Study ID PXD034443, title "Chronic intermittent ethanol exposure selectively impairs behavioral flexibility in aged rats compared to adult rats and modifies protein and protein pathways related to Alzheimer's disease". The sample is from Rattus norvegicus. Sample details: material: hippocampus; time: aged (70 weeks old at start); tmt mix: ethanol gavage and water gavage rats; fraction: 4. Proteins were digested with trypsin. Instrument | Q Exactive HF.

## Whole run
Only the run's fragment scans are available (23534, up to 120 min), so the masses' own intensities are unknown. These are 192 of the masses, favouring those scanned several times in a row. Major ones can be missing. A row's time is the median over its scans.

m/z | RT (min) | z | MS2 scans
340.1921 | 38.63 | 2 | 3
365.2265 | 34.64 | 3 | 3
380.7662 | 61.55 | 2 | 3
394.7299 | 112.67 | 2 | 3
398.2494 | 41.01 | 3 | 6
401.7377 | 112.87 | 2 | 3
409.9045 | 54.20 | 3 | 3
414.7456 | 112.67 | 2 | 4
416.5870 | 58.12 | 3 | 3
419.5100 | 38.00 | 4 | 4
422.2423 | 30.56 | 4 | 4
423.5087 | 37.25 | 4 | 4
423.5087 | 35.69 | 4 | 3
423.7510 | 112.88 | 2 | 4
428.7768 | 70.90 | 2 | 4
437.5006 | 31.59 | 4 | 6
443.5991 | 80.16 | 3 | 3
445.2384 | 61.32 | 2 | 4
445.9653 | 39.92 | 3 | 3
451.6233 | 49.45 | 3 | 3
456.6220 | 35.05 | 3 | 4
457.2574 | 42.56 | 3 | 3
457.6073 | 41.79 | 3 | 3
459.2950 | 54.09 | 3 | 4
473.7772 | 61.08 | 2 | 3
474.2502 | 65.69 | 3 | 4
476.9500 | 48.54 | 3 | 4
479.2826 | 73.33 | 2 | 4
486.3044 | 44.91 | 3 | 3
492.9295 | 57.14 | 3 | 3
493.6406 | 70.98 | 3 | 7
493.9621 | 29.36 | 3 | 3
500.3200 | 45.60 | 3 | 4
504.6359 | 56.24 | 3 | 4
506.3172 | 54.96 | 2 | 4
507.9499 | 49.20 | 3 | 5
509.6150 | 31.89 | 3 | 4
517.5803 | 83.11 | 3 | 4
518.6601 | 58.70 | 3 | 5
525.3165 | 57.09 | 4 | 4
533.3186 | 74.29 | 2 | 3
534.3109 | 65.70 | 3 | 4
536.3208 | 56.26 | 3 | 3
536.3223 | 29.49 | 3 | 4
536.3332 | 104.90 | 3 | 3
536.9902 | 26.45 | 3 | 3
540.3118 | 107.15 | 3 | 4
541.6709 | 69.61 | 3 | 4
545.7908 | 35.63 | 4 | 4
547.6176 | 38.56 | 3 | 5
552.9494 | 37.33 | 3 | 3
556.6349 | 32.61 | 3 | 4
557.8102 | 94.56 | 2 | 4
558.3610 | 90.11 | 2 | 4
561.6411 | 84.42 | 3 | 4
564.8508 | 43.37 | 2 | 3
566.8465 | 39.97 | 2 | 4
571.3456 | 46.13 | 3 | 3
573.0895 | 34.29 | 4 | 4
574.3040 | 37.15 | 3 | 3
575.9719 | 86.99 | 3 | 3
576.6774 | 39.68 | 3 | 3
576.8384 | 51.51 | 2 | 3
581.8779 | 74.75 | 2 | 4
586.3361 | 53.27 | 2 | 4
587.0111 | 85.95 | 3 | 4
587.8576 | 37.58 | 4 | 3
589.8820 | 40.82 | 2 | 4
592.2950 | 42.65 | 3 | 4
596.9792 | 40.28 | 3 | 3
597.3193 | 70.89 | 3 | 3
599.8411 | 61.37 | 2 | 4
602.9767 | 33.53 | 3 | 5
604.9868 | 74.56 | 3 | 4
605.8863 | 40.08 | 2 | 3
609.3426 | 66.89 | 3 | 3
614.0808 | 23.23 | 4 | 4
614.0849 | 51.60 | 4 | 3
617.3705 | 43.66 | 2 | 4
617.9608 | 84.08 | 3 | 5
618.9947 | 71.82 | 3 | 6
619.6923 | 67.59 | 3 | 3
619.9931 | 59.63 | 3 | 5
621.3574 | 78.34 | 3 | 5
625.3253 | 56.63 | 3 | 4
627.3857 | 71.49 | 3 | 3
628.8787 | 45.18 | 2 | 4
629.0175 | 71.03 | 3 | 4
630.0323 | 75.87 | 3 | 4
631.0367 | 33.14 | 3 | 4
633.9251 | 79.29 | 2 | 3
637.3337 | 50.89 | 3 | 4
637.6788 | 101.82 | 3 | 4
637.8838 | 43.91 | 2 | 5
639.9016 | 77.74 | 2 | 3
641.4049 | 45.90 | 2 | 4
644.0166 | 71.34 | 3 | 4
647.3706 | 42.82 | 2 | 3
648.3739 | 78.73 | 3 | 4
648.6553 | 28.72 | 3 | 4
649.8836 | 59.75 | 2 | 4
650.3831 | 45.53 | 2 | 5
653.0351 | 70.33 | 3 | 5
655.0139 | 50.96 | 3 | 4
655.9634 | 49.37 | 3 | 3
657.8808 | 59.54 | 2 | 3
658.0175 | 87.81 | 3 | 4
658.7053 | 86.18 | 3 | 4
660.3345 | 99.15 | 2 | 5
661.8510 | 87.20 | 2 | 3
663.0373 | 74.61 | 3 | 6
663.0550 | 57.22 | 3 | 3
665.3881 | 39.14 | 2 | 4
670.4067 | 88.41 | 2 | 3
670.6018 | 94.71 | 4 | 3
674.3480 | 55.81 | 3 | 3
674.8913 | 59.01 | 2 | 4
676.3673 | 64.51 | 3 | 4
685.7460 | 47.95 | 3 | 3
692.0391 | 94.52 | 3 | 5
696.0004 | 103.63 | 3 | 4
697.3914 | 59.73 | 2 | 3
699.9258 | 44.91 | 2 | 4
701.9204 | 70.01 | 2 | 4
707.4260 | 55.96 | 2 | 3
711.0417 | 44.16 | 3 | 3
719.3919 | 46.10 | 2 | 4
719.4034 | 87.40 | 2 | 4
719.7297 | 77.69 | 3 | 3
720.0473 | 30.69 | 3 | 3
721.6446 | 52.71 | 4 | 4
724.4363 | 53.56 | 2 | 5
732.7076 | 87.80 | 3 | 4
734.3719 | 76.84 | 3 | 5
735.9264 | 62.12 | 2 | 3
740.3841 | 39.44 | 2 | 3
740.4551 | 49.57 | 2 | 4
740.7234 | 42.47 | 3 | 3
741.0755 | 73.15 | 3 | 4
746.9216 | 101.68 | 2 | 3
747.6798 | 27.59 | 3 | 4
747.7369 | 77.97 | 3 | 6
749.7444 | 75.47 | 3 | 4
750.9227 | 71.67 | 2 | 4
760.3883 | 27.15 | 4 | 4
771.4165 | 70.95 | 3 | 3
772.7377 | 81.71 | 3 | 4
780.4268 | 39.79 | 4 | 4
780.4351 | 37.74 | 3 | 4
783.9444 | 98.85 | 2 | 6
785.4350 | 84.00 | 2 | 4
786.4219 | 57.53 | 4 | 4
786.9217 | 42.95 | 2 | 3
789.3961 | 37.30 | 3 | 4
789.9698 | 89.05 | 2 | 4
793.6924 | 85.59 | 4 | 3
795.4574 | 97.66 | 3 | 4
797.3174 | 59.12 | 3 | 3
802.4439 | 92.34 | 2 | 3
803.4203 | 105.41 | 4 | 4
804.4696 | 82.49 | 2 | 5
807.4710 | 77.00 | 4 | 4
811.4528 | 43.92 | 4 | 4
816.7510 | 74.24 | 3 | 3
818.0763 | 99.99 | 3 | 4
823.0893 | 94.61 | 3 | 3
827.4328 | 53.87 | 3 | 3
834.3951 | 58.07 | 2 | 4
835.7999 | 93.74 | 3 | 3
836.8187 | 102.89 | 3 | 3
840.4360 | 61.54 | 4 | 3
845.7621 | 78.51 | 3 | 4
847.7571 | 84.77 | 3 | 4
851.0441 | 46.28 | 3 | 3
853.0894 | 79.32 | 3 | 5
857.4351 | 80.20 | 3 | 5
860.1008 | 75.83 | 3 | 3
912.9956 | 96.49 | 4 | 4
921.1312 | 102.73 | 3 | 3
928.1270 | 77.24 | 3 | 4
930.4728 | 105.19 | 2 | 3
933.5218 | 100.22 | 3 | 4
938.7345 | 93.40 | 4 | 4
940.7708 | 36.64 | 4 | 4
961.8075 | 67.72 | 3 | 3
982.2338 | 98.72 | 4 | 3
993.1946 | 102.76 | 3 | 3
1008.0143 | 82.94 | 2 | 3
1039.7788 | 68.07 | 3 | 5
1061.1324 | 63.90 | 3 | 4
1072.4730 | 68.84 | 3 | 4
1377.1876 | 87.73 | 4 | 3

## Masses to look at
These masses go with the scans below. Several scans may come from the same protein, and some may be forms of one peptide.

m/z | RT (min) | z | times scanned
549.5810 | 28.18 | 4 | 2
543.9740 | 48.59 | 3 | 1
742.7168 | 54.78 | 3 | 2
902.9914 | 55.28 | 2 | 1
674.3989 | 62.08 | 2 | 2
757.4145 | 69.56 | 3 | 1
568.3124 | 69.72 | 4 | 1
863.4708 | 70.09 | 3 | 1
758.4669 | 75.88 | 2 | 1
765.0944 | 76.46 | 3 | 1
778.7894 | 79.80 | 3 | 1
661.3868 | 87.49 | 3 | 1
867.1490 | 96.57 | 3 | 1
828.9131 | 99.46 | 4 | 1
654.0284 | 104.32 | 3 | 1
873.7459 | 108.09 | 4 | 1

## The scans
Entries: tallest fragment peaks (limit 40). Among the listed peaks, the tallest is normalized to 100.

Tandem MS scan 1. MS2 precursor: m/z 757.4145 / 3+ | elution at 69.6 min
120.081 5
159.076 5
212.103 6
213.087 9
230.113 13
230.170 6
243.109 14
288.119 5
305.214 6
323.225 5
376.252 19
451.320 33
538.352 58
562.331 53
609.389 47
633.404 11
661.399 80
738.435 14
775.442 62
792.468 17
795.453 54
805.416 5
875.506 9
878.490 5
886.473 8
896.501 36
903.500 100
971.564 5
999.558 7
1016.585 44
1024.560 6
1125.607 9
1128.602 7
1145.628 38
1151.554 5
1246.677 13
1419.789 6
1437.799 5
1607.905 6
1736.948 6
Sequence: (tmtpro)-AWVNQLETQTGEASK(tmtpro)
Confidence: 99%
Peak identities:
m/z 451.320: y1
m/z 538.352: y2
m/z 609.389: y3
m/z 738.435: y4
m/z 795.453: y5
m/z 896.501: y6
m/z 1024.560: y7
m/z 1125.607: y8
m/z 805.416: y12^2+
m/z 376.252: b1
m/z 562.331: b2
m/z 661.399: b3
m/z 775.442: b4
m/z 903.500: b5
m/z 1016.585: b6
m/z 1145.628: b7
m/z 1246.677: b8
m/z 878.490: y6-H2O
m/z 886.473: b5-NH3
m/z 999.558: b6-NH3
m/z 1128.602: b7-NH3
m/z 633.404: a3
m/z 875.506: a5
m/z 159.076: int(TG)
m/z 212.103: int(TQ-H2O)
m/z 230.113: int(TQ)
m/z 243.109: int(NQ)
m/z 288.119: int(TGE)
m/z 305.214: cleaved tag

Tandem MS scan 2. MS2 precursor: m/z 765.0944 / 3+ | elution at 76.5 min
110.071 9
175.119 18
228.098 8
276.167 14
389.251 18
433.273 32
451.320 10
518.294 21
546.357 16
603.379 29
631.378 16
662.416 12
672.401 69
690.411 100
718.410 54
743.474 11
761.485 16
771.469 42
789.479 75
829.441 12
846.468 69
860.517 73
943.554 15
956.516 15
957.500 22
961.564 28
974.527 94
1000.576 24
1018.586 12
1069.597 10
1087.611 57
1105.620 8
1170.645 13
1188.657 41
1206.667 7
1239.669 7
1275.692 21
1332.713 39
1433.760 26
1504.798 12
Sequence: (tmtpro)-QLGSVATGSTLQQSLELTR
Confidence: 99%
Peak identities:
m/z 175.119: y1
m/z 276.167: y2
m/z 389.251: y3
m/z 518.294: y4
m/z 631.378: y5
m/z 718.410: y6
m/z 846.468: y7
m/z 974.527: y8
m/z 1087.611: y9
m/z 1188.657: y10
m/z 1275.692: y11
m/z 1332.713: y12
m/z 1433.760: y13
m/z 1504.798: y14
m/z 433.273: b1
m/z 546.357: b2
m/z 603.379: b3
m/z 690.411: b4
m/z 789.479: b5
m/z 860.517: b6
m/z 961.564: b7
m/z 1018.586: b8
m/z 1105.620: b9
m/z 1206.667: b10
m/z 829.441: y7-NH3
m/z 956.516: y8-H2O
m/z 957.500: y8-NH3
m/z 1069.597: y9-H2O
m/z 1170.645: y10-H2O
m/z 672.401: b4-H2O
m/z 771.469: b5-H2O
m/z 943.554: b7-H2O
m/z 1000.576: b8-H2O
m/z 662.416: a4
m/z 761.485: a5

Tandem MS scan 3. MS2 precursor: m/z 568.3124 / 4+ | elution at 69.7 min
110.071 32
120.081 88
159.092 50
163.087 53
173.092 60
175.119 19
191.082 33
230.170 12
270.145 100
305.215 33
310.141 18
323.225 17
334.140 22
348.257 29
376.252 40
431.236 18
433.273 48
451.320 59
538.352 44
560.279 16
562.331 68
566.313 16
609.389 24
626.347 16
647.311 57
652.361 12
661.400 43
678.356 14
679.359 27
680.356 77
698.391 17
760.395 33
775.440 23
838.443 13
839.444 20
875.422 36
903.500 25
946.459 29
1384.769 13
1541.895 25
Same neutral mass as scan 1, in a different charge state and at about the same time. The peaks in common include scan 1's b1, b2, b3, b4, b5, y1, y2 and y3.
Sequence: (tmtpro)-AWVNQLETQTGEASK(tmtpro)
Confidence: 99%
Peak identities:
m/z 451.320: y1
m/z 538.352: y2
m/z 609.389: y3
m/z 376.252: b1
m/z 562.331: b2
m/z 661.400: b3
m/z 775.440: b4
m/z 903.500: b5
m/z 348.257: a1
m/z 159.092: imm(W)
m/z 305.215: cleaved tag

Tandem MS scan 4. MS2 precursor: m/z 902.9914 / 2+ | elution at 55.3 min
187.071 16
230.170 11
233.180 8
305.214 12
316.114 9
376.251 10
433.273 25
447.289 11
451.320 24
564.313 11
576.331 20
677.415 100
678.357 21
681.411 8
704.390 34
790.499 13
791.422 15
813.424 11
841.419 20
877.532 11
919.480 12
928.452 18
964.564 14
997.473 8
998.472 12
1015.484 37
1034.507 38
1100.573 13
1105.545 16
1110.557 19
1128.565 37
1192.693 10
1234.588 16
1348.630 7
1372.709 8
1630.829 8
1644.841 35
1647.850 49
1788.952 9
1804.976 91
Sequence: (tmtpro)-QMNYSSLPEK(tmtpro)
Confidence: 99%
Peak identities:
m/z 451.320: y1
m/z 677.415: y3
m/z 790.499: y4
m/z 877.532: y5
m/z 964.564: y6
m/z 1372.709: y9
m/z 433.273: b1
m/z 564.313: b2
m/z 678.357: b3
m/z 841.419: b4
m/z 928.452: b5
m/z 1015.484: b6
m/z 1128.565: b7
m/z 997.473: b6-H2O
m/z 1110.557: b7-H2O
m/z 813.424: a4
m/z 1100.573: a7
m/z 1804.976: p
m/z 305.214: cleaved tag

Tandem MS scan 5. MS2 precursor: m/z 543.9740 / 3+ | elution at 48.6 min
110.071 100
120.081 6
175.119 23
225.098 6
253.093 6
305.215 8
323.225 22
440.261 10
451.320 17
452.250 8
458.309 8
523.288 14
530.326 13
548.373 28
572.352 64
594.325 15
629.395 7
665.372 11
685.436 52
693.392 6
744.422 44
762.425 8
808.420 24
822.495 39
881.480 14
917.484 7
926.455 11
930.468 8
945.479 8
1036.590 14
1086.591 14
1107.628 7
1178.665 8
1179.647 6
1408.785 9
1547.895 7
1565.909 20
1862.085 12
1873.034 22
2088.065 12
Sequence: (tmtpro)-M(ox)AAVDHINAVLR
Confidence: 99%
Peak identities:
m/z 175.119: y1
m/z 458.309: y4
m/z 572.352: y5
m/z 685.436: y6
m/z 822.495: y7
m/z 1036.590: y9
m/z 1107.628: y10
m/z 1178.665: y11
m/z 452.250: b1
m/z 523.288: b2
m/z 594.325: b3
m/z 693.392: b4
m/z 808.420: b5
m/z 945.479: b6
m/z 530.326: b3-CH4SO
m/z 629.395: b4-CH4SO
m/z 744.422: b5-CH4SO
m/z 881.480: b6-CH4SO
m/z 1179.647: b9-CH4SO
m/z 917.484: a6
m/z 225.098: int(DH-CO)
m/z 253.093: int(DH)
m/z 110.071: imm(H)
m/z 305.215: cleaved tag

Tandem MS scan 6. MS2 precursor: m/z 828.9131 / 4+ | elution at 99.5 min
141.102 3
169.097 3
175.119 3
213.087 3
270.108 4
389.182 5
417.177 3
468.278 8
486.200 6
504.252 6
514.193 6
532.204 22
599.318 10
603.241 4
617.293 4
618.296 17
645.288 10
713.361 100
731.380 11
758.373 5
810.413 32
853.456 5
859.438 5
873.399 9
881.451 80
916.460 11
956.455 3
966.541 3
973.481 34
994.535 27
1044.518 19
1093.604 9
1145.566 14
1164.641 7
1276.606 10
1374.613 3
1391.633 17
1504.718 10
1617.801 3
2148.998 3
Sequence: (tmtpro)-YMNPAIVAPDGFDIIDMTAGGQINSNQR
Confidence: 99%
Peak identities:
m/z 175.119: y1
m/z 504.252: y4
m/z 618.296: y5
m/z 731.380: y6
m/z 859.438: y7
m/z 916.460: y8
m/z 973.481: y9
m/z 1044.518: y10
m/z 1145.566: y11
m/z 1276.606: y12
m/z 1391.633: y13
m/z 1504.718: y14
m/z 1617.801: y15
m/z 2148.998: y20
m/z 468.278: b1
m/z 599.318: b2
m/z 713.361: b3
m/z 810.413: b4
m/z 881.451: b5
m/z 994.535: b6
m/z 1093.604: b7
m/z 1164.641: b8
m/z 956.455: y9-NH3
m/z 1374.613: y13-NH3
m/z 853.456: a5
m/z 966.541: a6
m/z 141.102: int(PA-CO)
m/z 169.097: int(PA)
m/z 213.087: int(PD)
m/z 270.108: int(PDG)
m/z 417.177: int(PDGF)
m/z 532.204: int(PDGFD)
m/z 645.288: int(PDGFDI)

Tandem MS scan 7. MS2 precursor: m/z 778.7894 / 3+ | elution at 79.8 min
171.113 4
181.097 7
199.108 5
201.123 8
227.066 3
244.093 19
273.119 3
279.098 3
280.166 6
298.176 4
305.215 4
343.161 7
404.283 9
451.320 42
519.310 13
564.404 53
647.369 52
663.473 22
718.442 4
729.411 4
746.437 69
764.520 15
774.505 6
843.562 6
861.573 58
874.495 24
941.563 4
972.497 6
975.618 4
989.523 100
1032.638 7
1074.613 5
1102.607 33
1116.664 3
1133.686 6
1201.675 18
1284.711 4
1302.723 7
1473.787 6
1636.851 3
Sequence: (tmtpro)-VDQVQDIVTGNPTVIK(tmtpro)
Confidence: 99%
Peak identities:
m/z 451.320: y1
m/z 564.404: y2
m/z 663.473: y3
m/z 764.520: y4
m/z 861.573: y5
m/z 975.618: y6
m/z 1032.638: y7
m/z 1133.686: y8
m/z 404.283: b1
m/z 519.310: b2
m/z 647.369: b3
m/z 746.437: b4
m/z 874.495: b5
m/z 989.523: b6
m/z 1102.607: b7
m/z 1201.675: b8
m/z 1302.723: b9
m/z 1473.787: b11
m/z 843.562: y5-H2O
m/z 1116.664: y8-NH3
m/z 729.411: b4-NH3
m/z 972.497: b6-NH3
m/z 1284.711: b9-H2O
m/z 718.442: a4
m/z 1074.613: a7
m/z 171.113: int(PT-CO)
m/z 181.097: int(PT-H2O)
m/z 199.108: int(PT)
m/z 201.123: int(VT)
m/z 244.093: int(DQ)
m/z 273.119: int(TGN)
m/z 280.166: int(PTV-H2O)
m/z 298.176: int(PTV)
m/z 343.161: int(DQV)
m/z 305.215: cleaved tag

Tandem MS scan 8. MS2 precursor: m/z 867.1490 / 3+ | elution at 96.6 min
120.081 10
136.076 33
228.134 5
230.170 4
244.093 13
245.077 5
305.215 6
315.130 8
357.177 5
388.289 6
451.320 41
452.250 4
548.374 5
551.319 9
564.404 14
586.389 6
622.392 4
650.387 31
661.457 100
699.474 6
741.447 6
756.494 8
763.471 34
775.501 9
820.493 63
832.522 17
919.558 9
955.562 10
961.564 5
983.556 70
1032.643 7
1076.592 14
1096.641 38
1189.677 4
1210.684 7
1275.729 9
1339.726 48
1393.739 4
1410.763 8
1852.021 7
Sequence: (tmtpro)-M(ox)VVLGYINEAIDEGNPLK(tmtpro)
Confidence: 99%
Peak identities:
m/z 451.320: y1
m/z 564.404: y2
m/z 661.457: y3
m/z 775.501: y4
m/z 832.522: y5
m/z 961.564: y6
m/z 1076.592: y7
m/z 1189.677: y8
m/z 452.250: b1
m/z 551.319: b2
m/z 650.387: b3
m/z 763.471: b4
m/z 820.493: b5
m/z 983.556: b6
m/z 1096.641: b7
m/z 1210.684: b8
m/z 1339.726: b9
m/z 1410.763: b10
m/z 586.389: b3-CH4SO
m/z 699.474: b4-CH4SO
m/z 756.494: b5-CH4SO
m/z 919.558: b6-CH4SO
m/z 1032.643: b7-CH4SO
m/z 1275.729: b9-CH4SO
m/z 1393.739: b10-NH3
m/z 622.392: a3
m/z 955.562: a6
m/z 228.134: int(IN)
m/z 244.093: int(NE)
m/z 245.077: int(DE)
m/z 315.130: int(NEA)
m/z 357.177: int(INE)
m/z 136.076: imm(Y)
m/z 305.215: cleaved tag

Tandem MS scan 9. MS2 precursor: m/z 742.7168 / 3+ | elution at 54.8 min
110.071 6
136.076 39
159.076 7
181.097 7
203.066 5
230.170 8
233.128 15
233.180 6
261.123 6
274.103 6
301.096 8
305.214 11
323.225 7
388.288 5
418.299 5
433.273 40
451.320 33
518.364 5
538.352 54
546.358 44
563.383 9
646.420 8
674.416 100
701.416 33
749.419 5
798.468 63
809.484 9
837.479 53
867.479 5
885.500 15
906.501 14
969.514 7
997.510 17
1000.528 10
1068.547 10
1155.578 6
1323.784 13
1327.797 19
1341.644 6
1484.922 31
Sequence: (tmtpro)-QLQYC(cam)ASADSPYSK(tmtpro)
Confidence: 99%
Peak identities:
m/z 451.320: y1
m/z 538.352: y2
m/z 701.416: y3
m/z 798.468: y4
m/z 885.500: y5
m/z 1000.528: y6
m/z 433.273: b1
m/z 546.358: b2
m/z 674.416: b3
m/z 837.479: b4
m/z 997.510: b5
m/z 1068.547: b6
m/z 1155.578: b7
m/z 1341.644: b9
m/z 518.364: a2
m/z 646.420: a3
m/z 809.484: a4
m/z 969.514: a5
m/z 159.076: int(AS)
m/z 203.066: int(DS)
m/z 233.128: int(PY-CO)
m/z 261.123: int(PY)
m/z 274.103: int(SAD)
m/z 136.076: imm(Y)
m/z 305.214: cleaved tag

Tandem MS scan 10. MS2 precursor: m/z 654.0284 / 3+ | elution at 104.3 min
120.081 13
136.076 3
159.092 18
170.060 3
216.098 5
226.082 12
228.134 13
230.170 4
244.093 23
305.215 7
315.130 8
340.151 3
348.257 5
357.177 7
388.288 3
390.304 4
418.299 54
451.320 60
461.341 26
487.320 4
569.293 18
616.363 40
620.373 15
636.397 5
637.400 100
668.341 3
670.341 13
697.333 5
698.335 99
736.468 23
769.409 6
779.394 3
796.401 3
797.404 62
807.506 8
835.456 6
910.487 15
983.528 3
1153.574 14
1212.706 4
Sequence: (tmtpro)-IC(triox)EVINEAVWK(tmtpro)
Confidence: 90%
Peak identities:
m/z 451.320: y1
m/z 637.400: y2
m/z 736.468: y3
m/z 807.506: y4
m/z 418.299: b1
m/z 569.293: b2
m/z 698.335: b3
m/z 797.404: b4
m/z 910.487: b5
m/z 1153.574: b7
m/z 620.373: y2-NH3
m/z 779.394: b4-H2O
m/z 390.304: a1
m/z 670.341: a3
m/z 769.409: a4
m/z 216.098: int(NE-CO)
m/z 226.082: int(NE-H2O)
m/z 228.134: int(IN)
m/z 244.093: int(NE)
m/z 315.130: int(NEA)
m/z 357.177: int(INE)
m/z 159.092: imm(W)
m/z 305.215: cleaved tag

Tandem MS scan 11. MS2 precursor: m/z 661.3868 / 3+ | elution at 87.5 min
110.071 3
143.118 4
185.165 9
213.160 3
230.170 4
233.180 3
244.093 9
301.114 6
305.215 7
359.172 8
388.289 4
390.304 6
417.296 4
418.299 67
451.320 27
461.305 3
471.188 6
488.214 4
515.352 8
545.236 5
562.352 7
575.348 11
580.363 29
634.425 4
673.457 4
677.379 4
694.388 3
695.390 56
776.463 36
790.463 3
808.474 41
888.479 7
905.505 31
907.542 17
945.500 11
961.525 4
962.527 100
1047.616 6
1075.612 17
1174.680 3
Sequence: (tmtpro)-LPFNEGIVLDEK(tmtpro)
Confidence: 99%
Peak identities:
m/z 451.320: y1
m/z 580.363: y2
m/z 695.390: y3
m/z 808.474: y4
m/z 907.542: y5
m/z 418.299: b1
m/z 515.352: b2
m/z 776.463: b4
m/z 905.505: b5
m/z 962.527: b6
m/z 1075.612: b7
m/z 1174.680: b8
m/z 562.352: y2-H2O
m/z 677.379: y3-H2O
m/z 790.463: y4-H2O
m/z 888.479: b5-NH3
m/z 945.500: b6-NH3
m/z 390.304: a1
m/z 634.425: a3
m/z 1047.616: a7
m/z 185.165: int(IV-CO)
m/z 213.160: int(IV)
m/z 244.093: int(NE)
m/z 301.114: int(NEG)
m/z 359.172: int(PFN)
m/z 488.214: int(PFNE)
m/z 545.236: int(PFNEG)
m/z 305.215: cleaved tag

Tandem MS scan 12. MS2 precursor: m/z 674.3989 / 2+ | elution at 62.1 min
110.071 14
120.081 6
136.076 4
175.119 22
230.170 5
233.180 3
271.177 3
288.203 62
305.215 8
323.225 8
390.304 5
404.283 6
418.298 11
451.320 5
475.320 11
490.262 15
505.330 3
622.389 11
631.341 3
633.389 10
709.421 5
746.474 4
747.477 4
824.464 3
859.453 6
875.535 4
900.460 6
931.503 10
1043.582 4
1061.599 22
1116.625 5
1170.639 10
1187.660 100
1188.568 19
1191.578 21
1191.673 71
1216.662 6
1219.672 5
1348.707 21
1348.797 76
Sequence: (tmtpro)-ISQLQADLR
Confidence: 99%
Peak identities:
m/z 175.119: y1
m/z 288.203: y2
m/z 418.298: b1
m/z 505.330: b2
m/z 633.389: b3
m/z 746.474: b4
m/z 271.177: y2-NH3
m/z 390.304: a1
m/z 305.215: cleaved tag

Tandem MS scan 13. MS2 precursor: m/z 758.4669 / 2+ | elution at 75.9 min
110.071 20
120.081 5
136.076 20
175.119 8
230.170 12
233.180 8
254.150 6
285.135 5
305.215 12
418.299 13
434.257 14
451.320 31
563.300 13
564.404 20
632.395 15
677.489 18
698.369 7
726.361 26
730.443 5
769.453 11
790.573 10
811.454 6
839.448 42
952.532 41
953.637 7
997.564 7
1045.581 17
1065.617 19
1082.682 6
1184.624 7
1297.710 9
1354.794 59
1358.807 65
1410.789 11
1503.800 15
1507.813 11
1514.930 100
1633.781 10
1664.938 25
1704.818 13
Sequence: (tmtpro)-EEYLLLK(tmtpro)
Confidence: 99%
Peak identities:
m/z 451.320: y1
m/z 564.404: y2
m/z 677.489: y3
m/z 790.573: y4
m/z 953.637: y5
m/z 1082.682: y6
m/z 434.257: b1
m/z 563.300: b2
m/z 726.361: b3
m/z 839.448: b4
m/z 952.532: b5
m/z 1065.617: b6
m/z 698.369: a3
m/z 811.454: a4
m/z 136.076: imm(Y)
m/z 305.215: cleaved tag

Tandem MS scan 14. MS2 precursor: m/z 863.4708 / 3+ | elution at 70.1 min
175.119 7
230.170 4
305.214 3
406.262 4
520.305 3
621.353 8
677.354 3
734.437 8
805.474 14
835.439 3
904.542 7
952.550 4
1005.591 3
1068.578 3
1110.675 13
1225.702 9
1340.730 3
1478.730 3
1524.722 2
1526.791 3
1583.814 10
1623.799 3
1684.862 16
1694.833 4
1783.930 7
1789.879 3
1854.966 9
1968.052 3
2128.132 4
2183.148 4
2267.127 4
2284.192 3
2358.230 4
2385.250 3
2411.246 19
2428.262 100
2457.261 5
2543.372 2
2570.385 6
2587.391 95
Sequence: (tmtpro)-TNTLAVTGGEDDK(tmtpro)AFVWR
Confidence: 99%
Peak identities:
m/z 175.119: y1
m/z 1110.675: y6
m/z 1225.702: y7
m/z 1340.730: y8
m/z 1526.791: y10
m/z 1583.814: y11
m/z 1684.862: y12
m/z 1783.930: y13
m/z 1854.966: y14
m/z 1968.052: y15
m/z 2183.148: y17
m/z 406.262: b1
m/z 520.305: b2
m/z 621.353: b3
m/z 734.437: b4
m/z 805.474: b5
m/z 904.542: b6
m/z 1005.591: b7
m/z 1478.730: b12
m/z 305.214: cleaved tag

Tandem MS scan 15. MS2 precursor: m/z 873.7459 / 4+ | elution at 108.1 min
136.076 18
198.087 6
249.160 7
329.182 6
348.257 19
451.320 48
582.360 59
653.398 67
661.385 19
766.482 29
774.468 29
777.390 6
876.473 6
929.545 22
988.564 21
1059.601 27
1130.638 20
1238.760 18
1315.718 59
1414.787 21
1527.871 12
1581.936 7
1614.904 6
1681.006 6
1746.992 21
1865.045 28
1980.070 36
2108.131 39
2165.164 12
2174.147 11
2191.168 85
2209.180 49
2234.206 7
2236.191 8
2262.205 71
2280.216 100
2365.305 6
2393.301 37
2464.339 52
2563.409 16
Sequence: (tmtpro)-LNEIVDAANAVISHIDQTALAVYIAMK(tmtpro)
Confidence: 90%
Peak identities:
m/z 451.320: y1
m/z 582.360: y2
m/z 653.398: y3
m/z 766.482: y4
m/z 929.545: y5
m/z 661.385: b3
m/z 774.468: b4
m/z 988.564: b6
m/z 1059.601: b7
m/z 1130.638: b8
m/z 1315.718: b10
m/z 1414.787: b11
m/z 1527.871: b12
m/z 1614.904: b13
m/z 1865.045: b15
m/z 1980.070: b16
m/z 2108.131: b17
m/z 2209.180: b18
m/z 2280.216: b19
m/z 2393.301: b20
m/z 2464.339: b21
m/z 2563.409: b22
m/z 2191.168: b18-H2O
m/z 2262.205: b19-H2O
m/z 2365.305: a20
m/z 136.076: imm(Y)

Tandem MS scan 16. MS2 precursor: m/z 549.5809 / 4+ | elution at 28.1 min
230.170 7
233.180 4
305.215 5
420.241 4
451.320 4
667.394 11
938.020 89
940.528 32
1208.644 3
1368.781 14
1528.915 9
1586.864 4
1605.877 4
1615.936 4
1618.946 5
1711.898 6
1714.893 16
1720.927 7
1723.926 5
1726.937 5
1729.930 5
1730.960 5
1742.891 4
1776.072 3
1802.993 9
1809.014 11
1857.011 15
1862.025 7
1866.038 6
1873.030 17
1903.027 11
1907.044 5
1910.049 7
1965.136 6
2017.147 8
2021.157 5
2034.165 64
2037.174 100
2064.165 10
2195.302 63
Sequence: (tmtpro)-DK(tmtpro)EK(tmtpro)DSEK(tmtpro)
Confidence: 90%
Peak identities:
m/z 451.320: y1
m/z 667.394: y3
m/z 1776.072: y7
m/z 420.241: b1
m/z 1528.915: b5
m/z 1615.936: b6
m/z 2195.302: p
m/z 305.215: cleaved tag

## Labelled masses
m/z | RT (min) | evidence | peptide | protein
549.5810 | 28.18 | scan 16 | (tmtpro)-DK(tmtpro)EK(tmtpro)DSEK(tmtpro) | Tpp2
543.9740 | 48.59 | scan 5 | (tmtpro)-M(ox)AAVDHINAVLR | Iqgap2
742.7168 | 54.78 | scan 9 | (tmtpro)-QLQYC(cam)ASADSPYSK(tmtpro) | Ctnnd2
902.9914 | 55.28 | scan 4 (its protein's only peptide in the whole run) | (tmtpro)-QMNYSSLPEK(tmtpro) | Rap2c (rests on one peptide)
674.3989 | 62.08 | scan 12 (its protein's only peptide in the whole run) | (tmtpro)-ISQLQADLR | B3gat3 (rests on one peptide)
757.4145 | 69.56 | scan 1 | (tmtpro)-AWVNQLETQTGEASK(tmtpro) | Iqgap2
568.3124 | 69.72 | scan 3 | (tmtpro)-AWVNQLETQTGEASK(tmtpro) | Iqgap2
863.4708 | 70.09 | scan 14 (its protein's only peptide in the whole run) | (tmtpro)-TNTLAVTGGEDDK(tmtpro)AFVWR | Aamp (rests on one peptide)
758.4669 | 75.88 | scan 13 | (tmtpro)-EEYLLLK(tmtpro) | Iqgap2
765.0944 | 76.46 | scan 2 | (tmtpro)-QLGSVATGSTLQQSLELTR | Tubgcp2
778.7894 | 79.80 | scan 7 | (tmtpro)-VDQVQDIVTGNPTVIK(tmtpro) | Iqgap2
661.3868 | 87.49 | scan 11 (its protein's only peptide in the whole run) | (tmtpro)-LPFNEGIVLDEK(tmtpro) | Abcb10 (rests on one peptide)
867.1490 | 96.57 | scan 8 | (tmtpro)-M(ox)VVLGYINEAIDEGNPLK(tmtpro) | Iqgap2
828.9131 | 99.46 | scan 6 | (tmtpro)-YMNPAIVAPDGFDIIDMTAGGQINSNQR | Iqgap2
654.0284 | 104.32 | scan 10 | (tmtpro)-IC(triox)EVINEAVWK(tmtpro) | Tpp2
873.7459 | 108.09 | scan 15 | (tmtpro)-LNEIVDAANAVISHIDQTALAVYIAMK(tmtpro) | Tpp2

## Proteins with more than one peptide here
- Scans 1, 3, 5, 6, 7, 8 and 13: 6 peptides of IQ motif containing GTPase activating protein 2 (Iqgap2, A0A8I6AM38). These scans cover residues 304-315, 454-471, 931-937, 951-966, 1010-1024 and 1108-1135 of its 1575 residues.
- Scans 10, 15 and 16: 3 peptides of Tripeptidyl-peptidase 2 (Tpp2, Q64560). These scans cover residues 341-351, 1006-1013 and 1073-1099 of its 1249 residues.